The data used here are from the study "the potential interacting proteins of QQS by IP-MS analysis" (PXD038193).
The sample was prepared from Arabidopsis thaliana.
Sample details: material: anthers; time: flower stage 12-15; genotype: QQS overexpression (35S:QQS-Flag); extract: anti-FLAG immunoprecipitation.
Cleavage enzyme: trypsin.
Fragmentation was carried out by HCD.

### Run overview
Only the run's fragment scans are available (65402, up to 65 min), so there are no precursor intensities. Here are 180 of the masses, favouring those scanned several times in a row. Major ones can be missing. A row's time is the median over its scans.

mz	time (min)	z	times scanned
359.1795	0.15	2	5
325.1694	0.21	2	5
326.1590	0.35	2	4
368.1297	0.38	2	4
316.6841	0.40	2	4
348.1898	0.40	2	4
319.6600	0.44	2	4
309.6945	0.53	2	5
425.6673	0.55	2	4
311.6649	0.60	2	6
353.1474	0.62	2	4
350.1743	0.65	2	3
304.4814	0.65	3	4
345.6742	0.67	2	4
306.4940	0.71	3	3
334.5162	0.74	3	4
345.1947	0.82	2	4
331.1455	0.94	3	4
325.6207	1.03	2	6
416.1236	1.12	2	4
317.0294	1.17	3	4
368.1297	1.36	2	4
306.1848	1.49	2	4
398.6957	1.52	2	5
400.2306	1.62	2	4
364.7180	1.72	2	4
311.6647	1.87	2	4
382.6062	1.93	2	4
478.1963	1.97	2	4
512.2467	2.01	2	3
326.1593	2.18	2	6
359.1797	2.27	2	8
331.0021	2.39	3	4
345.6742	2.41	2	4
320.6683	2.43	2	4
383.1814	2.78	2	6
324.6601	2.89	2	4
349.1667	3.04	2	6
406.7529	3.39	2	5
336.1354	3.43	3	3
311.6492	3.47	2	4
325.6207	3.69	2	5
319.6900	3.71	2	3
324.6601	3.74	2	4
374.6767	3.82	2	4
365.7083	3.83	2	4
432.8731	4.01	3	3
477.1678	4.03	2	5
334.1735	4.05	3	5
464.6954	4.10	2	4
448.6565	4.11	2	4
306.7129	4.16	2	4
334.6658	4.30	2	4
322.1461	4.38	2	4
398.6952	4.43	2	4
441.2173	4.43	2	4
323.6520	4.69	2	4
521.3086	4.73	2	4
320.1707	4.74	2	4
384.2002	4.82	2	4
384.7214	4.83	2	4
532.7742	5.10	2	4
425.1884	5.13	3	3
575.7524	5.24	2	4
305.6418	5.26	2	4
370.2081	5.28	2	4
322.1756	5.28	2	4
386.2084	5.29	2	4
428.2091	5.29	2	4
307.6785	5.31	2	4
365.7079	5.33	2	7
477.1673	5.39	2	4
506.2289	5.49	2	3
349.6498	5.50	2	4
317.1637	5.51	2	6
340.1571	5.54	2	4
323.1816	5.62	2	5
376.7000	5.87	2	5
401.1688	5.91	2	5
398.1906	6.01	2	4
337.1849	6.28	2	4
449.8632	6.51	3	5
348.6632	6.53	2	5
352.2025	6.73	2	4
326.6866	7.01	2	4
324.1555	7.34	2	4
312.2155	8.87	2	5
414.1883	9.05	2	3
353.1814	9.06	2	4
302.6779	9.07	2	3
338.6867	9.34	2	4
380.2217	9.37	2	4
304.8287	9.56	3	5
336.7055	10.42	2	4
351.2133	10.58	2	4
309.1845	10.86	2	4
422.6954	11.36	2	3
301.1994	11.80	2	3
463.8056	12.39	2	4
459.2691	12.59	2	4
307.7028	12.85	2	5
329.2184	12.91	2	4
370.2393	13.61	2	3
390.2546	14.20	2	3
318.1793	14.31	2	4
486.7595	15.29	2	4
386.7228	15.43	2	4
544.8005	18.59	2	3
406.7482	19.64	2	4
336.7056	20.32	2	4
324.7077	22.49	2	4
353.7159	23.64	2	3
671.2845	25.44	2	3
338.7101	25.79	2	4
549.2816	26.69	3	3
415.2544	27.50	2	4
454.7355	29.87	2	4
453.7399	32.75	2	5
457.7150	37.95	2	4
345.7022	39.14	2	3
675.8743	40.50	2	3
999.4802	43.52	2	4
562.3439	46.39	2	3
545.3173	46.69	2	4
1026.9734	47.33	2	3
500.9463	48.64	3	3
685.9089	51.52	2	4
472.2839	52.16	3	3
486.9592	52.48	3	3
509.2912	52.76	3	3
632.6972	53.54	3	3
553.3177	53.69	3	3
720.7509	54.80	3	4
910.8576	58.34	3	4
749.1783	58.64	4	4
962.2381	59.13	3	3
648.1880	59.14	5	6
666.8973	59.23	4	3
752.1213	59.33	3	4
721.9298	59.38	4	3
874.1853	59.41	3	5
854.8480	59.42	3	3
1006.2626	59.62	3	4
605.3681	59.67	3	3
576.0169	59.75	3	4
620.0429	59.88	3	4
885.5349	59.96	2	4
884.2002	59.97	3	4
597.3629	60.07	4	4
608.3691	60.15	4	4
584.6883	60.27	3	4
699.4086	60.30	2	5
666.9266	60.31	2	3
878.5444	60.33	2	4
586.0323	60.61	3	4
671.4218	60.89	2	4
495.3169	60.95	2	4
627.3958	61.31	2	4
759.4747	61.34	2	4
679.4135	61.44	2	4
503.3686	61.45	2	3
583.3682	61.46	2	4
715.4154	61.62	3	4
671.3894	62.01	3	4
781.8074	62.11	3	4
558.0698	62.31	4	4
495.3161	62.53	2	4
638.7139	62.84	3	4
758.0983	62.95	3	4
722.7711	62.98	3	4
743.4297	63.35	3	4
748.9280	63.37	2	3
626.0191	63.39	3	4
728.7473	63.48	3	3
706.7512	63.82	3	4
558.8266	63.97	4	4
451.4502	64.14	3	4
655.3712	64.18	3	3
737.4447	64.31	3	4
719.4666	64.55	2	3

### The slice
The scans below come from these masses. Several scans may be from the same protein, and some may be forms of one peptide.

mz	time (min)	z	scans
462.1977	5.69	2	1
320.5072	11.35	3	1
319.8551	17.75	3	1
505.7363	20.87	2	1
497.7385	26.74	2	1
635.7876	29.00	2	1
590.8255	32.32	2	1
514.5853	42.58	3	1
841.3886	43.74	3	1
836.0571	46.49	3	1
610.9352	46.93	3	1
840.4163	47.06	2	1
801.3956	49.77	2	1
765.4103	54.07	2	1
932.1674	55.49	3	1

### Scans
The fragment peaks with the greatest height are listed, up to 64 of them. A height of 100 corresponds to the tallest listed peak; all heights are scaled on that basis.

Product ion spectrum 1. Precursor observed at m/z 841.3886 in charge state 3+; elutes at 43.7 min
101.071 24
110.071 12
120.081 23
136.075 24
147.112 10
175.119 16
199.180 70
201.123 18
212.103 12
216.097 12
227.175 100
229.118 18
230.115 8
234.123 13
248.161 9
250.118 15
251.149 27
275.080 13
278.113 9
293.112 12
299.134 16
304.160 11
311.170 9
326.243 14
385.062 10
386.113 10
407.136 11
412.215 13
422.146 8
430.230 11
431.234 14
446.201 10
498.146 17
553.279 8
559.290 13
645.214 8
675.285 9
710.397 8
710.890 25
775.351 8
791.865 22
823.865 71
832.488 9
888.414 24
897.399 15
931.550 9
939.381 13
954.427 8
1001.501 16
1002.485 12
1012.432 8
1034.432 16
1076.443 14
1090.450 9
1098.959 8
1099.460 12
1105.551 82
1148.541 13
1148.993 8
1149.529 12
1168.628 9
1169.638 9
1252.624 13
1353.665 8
Match: LLVEC(cam)NFPSIC(cam)IHSGM(ox)SQEER
Certainty: secure
Close rivals: nothing close
Assignments: 175.119: y1, 304.160: y2, 939.381: y8, 1076.443: y9, 675.285: y11²⁺, 823.865: y14²⁺, 897.399: y15²⁺, 954.427: y16²⁺, 1034.432: y17²⁺, 1098.959: y18²⁺, 227.175: b2, 326.243: b3, 791.865: y14-CH4SO²⁺, 1090.450: y18-NH3²⁺, 199.180: a2, 422.146: int C(cam)NF, 446.201: int NFPS, 101.071: Imm-Q, 110.071: Imm-H, 120.081: Imm-F, 1099.460: y18²⁺ iso1

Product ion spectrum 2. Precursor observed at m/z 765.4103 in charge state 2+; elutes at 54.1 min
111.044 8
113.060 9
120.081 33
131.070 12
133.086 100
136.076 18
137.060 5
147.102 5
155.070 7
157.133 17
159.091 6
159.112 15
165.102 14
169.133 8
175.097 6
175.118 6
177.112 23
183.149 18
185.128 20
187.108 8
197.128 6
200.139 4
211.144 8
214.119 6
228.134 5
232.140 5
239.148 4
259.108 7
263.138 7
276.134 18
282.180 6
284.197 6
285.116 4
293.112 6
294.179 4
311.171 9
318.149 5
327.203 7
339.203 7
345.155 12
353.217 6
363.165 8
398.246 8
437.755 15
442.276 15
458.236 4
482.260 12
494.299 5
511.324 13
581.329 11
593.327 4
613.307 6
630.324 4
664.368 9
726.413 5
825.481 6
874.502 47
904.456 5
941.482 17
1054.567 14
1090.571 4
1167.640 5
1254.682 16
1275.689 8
Match: FQSIISQLFQYR
Certainty: secure
Close rivals: nothing close
Assignments: 175.118: y1, 613.307: y4, 941.482: y7, 1054.567: y8, 1167.640: y9, 1254.682: y10, 276.134: b2, 363.165: b3, 259.108: b2-NH3, 345.155: b3-H2O, 458.236: b4-H2O, 120.081: Imm-F, 136.076: Imm-Y
Looks chimeric with: AIVNIISNPVNSTVPIAAEVFK [z=3] - 185.128: b2, 284.197: b3, 294.179: y2, 511.324: b5, 593.327: y5, 664.368: y6, 825.481: b8, 874.502: y8, 1275.689: y12

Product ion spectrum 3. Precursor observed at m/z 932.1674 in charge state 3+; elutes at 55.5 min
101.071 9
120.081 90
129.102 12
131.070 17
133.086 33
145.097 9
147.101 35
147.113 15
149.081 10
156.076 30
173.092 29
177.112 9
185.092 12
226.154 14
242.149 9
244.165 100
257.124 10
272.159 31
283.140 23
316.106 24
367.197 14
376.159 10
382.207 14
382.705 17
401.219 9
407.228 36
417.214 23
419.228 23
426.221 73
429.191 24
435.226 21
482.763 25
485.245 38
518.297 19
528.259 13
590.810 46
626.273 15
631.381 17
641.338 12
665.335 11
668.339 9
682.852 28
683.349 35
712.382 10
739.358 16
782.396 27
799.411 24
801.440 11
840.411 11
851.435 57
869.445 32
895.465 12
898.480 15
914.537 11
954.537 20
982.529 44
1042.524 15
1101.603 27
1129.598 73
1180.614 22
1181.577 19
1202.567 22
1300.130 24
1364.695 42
Match: TAVFVLSTLQQIEPSPGQVSALVLC(cam)H
Certainty: secure
Close rivals: nothing close
Assignments: 156.076: y1, 316.106: y2, 429.191: y3, 528.259: y4, 641.338: y5, 712.382: y6, 799.411: y7, 898.480: y8, 1180.614: y11, 590.810: y11²⁺, 1364.695: y13, 682.852: y13²⁺, 173.092: b2, 272.159: b3, 419.228: b4, 518.297: b5, 631.381: b6, 401.219: b4-H2O, 914.537: b9-H2O, 145.097: a2, 244.165: a3, 185.092: int PS, 242.149: int LQ, 257.124: int QQ, 283.140: int PGQ, 382.207: int PGQV, 101.071: Imm-Q, 120.081: Imm-F, 683.349: y13²⁺ iso1

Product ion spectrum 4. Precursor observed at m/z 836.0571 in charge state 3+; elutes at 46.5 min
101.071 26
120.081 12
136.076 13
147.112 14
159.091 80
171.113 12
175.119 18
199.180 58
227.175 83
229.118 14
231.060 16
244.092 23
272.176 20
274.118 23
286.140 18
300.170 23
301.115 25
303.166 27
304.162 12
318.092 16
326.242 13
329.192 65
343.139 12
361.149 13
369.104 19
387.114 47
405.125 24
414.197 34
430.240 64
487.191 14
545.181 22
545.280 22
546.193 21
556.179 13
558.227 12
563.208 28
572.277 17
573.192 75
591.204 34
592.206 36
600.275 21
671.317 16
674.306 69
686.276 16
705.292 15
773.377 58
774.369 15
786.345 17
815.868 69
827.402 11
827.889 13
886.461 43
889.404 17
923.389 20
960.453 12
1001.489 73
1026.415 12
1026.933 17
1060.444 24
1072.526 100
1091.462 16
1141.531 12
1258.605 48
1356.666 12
Against scan 1, this peptide measures about 15.99 Da lighter. Recurring here: that scan's b2, b3, y1 and y2. Moved by the same mass, divided by the ion's charge: scan 1's y8 to 923.389, y9 to 1060.444, y14²⁺ to 815.868, y15²⁺ to 889.404.
Match: LLVEC(cam)NFPSIC(cam)IHSGMSQEER
Certainty: probable
Close rivals: nothing close
Assignments: 175.119: y1, 304.162: y2, 923.389: y8, 1060.444: y9, 815.868: y14²⁺, 889.404: y15²⁺, 227.175: b2, 326.242: b3, 199.180: a2, 101.071: Imm-Q, 120.081: Imm-F

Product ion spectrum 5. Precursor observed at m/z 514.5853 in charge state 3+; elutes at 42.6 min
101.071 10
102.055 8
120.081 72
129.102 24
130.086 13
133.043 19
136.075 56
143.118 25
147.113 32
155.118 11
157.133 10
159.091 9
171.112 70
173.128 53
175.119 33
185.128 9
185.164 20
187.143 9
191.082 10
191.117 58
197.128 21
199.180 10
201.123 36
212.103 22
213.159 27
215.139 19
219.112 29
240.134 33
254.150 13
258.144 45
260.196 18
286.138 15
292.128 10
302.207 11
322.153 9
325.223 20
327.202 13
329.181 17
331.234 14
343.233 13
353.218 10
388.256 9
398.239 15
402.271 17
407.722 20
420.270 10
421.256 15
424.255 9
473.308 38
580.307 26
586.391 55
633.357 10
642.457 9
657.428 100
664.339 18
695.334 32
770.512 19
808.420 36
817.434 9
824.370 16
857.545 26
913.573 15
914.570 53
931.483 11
Match: ELAYQIC(cam)NEFVR
Certainty: probable
Close rivals: nothing close
Assignments: 175.119: y1, 421.256: y3, 664.339: y5, 824.370: y6, 102.055: a1, 215.139: a2, 101.071: Imm-Q, 120.081: Imm-F, 133.043: Imm-C(cam), 136.075: Imm-Y

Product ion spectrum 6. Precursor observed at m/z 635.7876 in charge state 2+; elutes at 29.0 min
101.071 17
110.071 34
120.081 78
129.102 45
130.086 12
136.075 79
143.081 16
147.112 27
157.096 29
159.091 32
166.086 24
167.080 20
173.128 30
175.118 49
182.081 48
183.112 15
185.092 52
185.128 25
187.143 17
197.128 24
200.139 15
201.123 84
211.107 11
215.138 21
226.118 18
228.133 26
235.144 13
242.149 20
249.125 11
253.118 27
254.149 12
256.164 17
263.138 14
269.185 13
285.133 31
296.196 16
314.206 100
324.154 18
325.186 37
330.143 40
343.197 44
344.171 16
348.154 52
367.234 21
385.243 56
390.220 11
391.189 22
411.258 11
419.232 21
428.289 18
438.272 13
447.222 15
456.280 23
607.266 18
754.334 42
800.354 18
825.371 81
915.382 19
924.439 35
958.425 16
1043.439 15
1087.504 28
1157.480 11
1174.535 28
Match: INQDTDRDFF
Certainty: probable
Close rivals: nothing close
Assignments: 166.086: y1, 800.354: y6, 915.382: y7, 1043.439: y8, 1157.480: y9, 228.133: b2, 958.425: b8, 211.107: b2-NH3, 200.139: a2, 101.071: Imm-Q, 120.081: Imm-F

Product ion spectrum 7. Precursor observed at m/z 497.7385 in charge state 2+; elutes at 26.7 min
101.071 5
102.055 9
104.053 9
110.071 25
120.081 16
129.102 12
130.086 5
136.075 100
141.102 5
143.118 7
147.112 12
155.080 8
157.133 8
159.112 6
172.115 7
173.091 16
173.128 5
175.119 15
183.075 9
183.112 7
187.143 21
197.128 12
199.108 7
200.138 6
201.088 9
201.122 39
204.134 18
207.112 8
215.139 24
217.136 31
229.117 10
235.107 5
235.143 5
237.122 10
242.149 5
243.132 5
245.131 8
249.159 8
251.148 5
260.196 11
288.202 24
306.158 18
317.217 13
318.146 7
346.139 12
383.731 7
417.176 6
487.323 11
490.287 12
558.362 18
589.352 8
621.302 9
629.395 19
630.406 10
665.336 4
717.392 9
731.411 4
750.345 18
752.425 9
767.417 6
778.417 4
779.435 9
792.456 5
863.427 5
Match: MLESLDMR
Certainty: probable
Close rivals: nothing close
Assignments: 175.119: y1, 306.158: y2, 621.302: y5, 750.345: y6, 863.427: y7, 245.131: b2, 217.136: a2, 102.055: Imm-E, 104.053: Imm-M

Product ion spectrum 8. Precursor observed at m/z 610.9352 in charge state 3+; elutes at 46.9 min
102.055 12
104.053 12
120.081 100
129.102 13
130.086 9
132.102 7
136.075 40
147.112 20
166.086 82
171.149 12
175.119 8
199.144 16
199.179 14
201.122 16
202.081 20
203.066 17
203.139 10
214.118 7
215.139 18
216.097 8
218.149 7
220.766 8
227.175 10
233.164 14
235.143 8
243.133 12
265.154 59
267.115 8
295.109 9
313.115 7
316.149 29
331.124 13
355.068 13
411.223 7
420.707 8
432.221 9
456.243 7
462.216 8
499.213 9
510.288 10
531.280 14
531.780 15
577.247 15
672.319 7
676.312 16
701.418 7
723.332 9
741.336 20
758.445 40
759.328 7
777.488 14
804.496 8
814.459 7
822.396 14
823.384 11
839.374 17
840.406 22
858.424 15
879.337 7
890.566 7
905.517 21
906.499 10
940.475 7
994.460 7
Match: FMQDPMEIYVDDEAK
Certainty: secure
Close rivals: nothing close
Assignments: 147.112: y1, 218.149: y2, 462.216: y4, 577.247: y5, 676.312: y6, 839.374: y7, 879.337: b7, 129.102: y1-H2O, 130.086: y1-NH3, 201.122: y2-NH3, 102.055: Imm-E, 104.053: Imm-M, 120.081: Imm-F, 136.075: Imm-Y

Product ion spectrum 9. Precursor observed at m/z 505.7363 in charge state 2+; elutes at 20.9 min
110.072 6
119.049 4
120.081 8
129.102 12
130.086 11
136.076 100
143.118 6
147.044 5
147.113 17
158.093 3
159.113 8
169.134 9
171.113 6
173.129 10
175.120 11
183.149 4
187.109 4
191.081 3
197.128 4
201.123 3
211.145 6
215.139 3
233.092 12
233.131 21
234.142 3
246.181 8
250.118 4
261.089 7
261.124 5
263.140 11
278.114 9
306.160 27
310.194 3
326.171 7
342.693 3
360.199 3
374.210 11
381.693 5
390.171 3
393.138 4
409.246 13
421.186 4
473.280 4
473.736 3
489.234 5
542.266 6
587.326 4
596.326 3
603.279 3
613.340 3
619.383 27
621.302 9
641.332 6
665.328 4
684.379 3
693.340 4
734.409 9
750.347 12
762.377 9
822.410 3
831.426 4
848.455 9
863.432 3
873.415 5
Relative to scan 7, this peptide measures about 16.00 Da heavier. Recurring here: that scan's y1, y2, y5, y6 and y7. Moved by the same mass: that scan's b2 to 261.124.
Match: M(ox)LESLDMR
Certainty: secure
Close rivals: nothing close
Assignments: 175.120: y1, 306.160: y2, 421.186: y3, 621.302: y5, 750.347: y6, 863.432: y7, 261.124: b2, 390.171: b3, 158.093: y1-NH3, 197.128: b2-CH4SO, 326.171: b3-CH4SO, 233.131: a2, 473.736: precursor-CH4SO²⁺
Looks chimeric with: YNDPIYVK [z=2] - 147.113: y1, 246.181: y2, 278.114: b2, 409.246: y3, 603.279: b5, 619.383: y5, 734.409: y6, 848.455: y7

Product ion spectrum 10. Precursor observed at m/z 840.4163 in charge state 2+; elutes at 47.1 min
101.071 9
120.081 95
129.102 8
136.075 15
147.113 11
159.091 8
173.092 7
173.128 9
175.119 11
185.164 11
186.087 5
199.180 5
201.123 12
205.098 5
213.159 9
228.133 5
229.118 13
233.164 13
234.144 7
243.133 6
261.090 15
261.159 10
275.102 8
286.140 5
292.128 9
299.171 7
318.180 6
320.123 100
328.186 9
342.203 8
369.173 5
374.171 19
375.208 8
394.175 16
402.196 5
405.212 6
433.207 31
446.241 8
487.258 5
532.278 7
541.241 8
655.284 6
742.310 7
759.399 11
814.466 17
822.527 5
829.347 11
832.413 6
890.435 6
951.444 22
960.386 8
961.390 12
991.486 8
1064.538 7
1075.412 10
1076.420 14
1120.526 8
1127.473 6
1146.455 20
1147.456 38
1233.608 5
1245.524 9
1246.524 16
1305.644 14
Match: MELIELPGYTQEEK
Certainty: probable
Close rivals: nothing close
Assignments: 147.113: y1, 951.444: y8, 1064.538: y9, 261.090: b2, 374.171: b3, 487.258: b4, 129.102: y1-H2O, 101.071: Imm-Q, 136.075: Imm-Y
Looks chimeric with: FLNALETMGGADQLAK [z=2] - 261.159: b2, 446.241: b4, 759.399: y8, 890.435: y9, 991.486: y10, 1120.526: y11, 1233.608: y12

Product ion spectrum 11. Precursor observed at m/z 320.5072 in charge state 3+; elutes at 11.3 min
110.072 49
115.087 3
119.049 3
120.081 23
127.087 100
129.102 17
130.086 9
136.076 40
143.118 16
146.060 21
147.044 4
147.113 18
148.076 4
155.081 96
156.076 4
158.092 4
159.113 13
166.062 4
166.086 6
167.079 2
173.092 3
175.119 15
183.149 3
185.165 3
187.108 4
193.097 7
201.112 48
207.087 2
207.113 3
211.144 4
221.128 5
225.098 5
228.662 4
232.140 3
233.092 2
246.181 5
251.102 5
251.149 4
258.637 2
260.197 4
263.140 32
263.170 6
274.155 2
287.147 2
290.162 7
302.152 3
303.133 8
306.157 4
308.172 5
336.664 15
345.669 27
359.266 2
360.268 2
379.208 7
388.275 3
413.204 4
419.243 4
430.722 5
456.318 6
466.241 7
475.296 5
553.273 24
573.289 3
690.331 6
Match: VGIHSSGFR
Certainty: secure
Close rivals: nothing close
Assignments: 175.119: y1, 379.208: y3, 466.241: y4, 553.273: y5, 690.331: y6, 345.669: y6²⁺, 430.722: y8²⁺, 158.092: y1-NH3, 336.664: y6-H2O²⁺, 129.102: a2, 308.172: int GIH, 110.072: Imm-H, 120.081: Imm-F

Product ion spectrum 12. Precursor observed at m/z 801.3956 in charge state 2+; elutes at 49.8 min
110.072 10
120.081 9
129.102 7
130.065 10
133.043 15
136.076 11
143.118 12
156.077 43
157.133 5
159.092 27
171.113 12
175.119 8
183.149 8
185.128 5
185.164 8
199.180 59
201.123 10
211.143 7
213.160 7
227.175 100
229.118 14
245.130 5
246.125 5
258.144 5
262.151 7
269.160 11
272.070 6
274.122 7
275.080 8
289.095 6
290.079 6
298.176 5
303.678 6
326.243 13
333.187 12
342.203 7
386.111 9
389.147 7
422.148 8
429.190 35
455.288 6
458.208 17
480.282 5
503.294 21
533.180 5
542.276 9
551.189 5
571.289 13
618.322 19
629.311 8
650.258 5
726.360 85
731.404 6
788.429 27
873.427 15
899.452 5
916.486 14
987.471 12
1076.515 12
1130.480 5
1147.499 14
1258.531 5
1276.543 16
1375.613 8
Compared with scan 4, this peptide measures about 904.37 Da lighter. Recurring here: that scan's b2 and b3. Moved by the same mass: that scan's y9 to 156.077 (y1 here).
Match: LLVEC(cam)NFPSIC(cam)IH
Certainty: secure
Close rivals: nothing close
Assignments: 156.077: y1, 269.160: y2, 429.190: y3, 542.276: y4, 629.311: y5, 726.360: y6, 873.427: y7, 987.471: y8, 1147.499: y9, 1276.543: y10, 1375.613: y11, 227.175: b2, 326.243: b3, 455.288: b4, 1130.480: y9-NH3, 1258.531: y10-H2O, 199.180: a2, 185.164: int LV-CO, 201.123: int SI, 213.160: int LV, 229.118: int VE, 245.130: int FP, 246.125: int IC(cam)-CO, 272.070: int EC(cam)-H2O, 274.122: int IC(cam), 275.080: int C(cam)N, 290.079: int EC(cam), 298.176: int PSI, 342.203: int LVE, 389.147: int VEC(cam), 422.148: int C(cam)NF, 458.208: int PSIC(cam), 551.189: int EC(cam)NF, 571.289: int PSIC(cam)I, 110.072: Imm-H, 120.081: Imm-F, 133.043: Imm-C(cam)

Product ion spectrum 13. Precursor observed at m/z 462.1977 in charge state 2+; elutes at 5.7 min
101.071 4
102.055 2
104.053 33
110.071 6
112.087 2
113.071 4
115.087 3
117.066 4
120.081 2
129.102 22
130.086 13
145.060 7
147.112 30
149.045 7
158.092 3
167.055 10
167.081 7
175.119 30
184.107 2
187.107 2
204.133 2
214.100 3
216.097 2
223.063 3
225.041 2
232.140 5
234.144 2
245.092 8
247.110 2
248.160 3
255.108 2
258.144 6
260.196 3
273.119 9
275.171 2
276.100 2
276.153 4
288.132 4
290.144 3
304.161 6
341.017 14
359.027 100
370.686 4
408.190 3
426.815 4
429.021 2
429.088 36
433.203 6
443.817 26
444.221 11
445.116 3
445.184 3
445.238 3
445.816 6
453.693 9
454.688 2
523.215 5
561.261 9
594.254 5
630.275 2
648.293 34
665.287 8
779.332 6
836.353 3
Match: SGMSQEER
Certainty: secure
Close rivals: nothing close
Assignments: 175.119: y1, 304.161: y2, 433.203: y3, 561.261: y4, 648.293: y5, 779.332: y6, 836.353: y7, 145.060: b2, 276.100: b3, 158.092: y1-NH3, 117.066: a2, 101.071: Imm-Q, 102.055: Imm-E, 104.053: Imm-M, 112.087: Imm-R-NH3

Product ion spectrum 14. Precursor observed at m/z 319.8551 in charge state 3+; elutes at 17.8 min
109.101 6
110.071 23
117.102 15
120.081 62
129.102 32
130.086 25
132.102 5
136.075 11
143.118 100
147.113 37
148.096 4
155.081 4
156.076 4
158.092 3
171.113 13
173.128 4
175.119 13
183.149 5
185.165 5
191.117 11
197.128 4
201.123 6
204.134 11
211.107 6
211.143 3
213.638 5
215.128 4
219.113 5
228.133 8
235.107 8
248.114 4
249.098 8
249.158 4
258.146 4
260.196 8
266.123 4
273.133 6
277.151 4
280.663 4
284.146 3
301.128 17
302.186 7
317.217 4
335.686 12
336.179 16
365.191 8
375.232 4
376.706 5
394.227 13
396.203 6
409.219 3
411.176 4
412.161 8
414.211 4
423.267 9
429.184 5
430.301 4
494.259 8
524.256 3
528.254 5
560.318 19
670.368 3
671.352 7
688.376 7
Match: GLVQHYIK
Certainty: secure
Close rivals: nothing close
Assignments: 147.113: y1, 260.196: y2, 560.318: y4, 280.663: y4²⁺, 688.376: y5, 394.227: y6²⁺, 171.113: b2, 129.102: y1-H2O, 130.086: y1-NH3, 671.352: y5-NH3, 336.179: y5-NH3²⁺, 143.118: a2, 228.133: int VQ, 266.123: int QH, 273.133: int HY-CO, 301.128: int HY, 365.191: int VQH, 414.211: int HYI, 528.254: int VQHY, 110.071: Imm-H, 136.075: Imm-Y

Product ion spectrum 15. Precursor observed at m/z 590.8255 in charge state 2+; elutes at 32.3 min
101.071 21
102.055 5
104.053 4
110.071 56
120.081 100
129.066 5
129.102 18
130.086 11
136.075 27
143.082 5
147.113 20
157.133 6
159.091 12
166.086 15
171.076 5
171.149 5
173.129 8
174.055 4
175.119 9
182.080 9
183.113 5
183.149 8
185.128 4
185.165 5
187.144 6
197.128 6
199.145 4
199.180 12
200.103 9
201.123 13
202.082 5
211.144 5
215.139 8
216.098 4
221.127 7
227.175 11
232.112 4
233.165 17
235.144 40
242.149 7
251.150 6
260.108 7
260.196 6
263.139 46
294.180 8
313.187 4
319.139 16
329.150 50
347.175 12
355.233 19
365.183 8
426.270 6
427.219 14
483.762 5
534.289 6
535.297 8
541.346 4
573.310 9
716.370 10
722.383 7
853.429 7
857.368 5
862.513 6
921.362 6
Match: LTLHGLVQHY
Certainty: favoured
Close rivals: nothing close
Assignments: 182.080: y1, 319.139: y2, 716.370: y6, 853.429: y7, 427.219: y7²⁺, 483.762: y8²⁺, 534.289: y9²⁺, 215.139: b2, 862.513: b8, 197.128: b2-H2O, 187.144: a2, 101.071: Imm-Q, 110.071: Imm-H, 136.075: Imm-Y

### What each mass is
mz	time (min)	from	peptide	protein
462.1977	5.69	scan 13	SGMSQEER	RH56 (or a close relative)
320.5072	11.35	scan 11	VGIHSSGFR	RH56
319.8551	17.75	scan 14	GLVQHYIK	RH56 (or a close relative)
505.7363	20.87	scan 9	M(ox)LESLDMR	RH56
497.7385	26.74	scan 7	MLESLDMR	RH56
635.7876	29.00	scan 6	INQDTDRDFF	CLPP5
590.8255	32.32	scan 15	LTLHGLVQHY (uncertain)	RH56 (or a close relative), if the peptide is right
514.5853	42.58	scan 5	ELAYQIC(cam)NEFVR	RH56
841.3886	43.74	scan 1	LLVEC(cam)NFPSIC(cam)IHSGM(ox)SQEER	RH56 (or a close relative)
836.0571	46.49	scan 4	LLVEC(cam)NFPSIC(cam)IHSGMSQEER	RH56 (or a close relative)
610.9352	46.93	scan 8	FMQDPMEIYVDDEAK	RH56
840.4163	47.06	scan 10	MELIELPGYTQEEK	LON2
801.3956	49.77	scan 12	LLVEC(cam)NFPSIC(cam)IH	RH56 (or a close relative)
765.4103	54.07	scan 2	FQSIISQLFQYR	CLPP5
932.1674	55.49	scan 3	TAVFVLSTLQQIEPSPGQVSALVLC(cam)H	RH56

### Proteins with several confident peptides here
- Scans 1, 3, 4, 5, 7, 8, 9, 11, 12, 13 and 14: 9 peptides of DEAD-box ATP-dependent RNA helicase 56 (RH56, Q9LFN6). These scans cover residues 41-49, 97-122, 125-136, 202-209, 243-257, 262-269 and 307-327 of its 427 residues. 4 of the peptides could also come from a close relative. Scan 15 may belong here too.
- Scans 2 and 6: 2 peptides of ATP-dependent Clp protease proteolytic subunit 5, chloroplastic (CLPP5, Q9S834). These scans cover residues 112-123 and 260-269 of its 298 residues.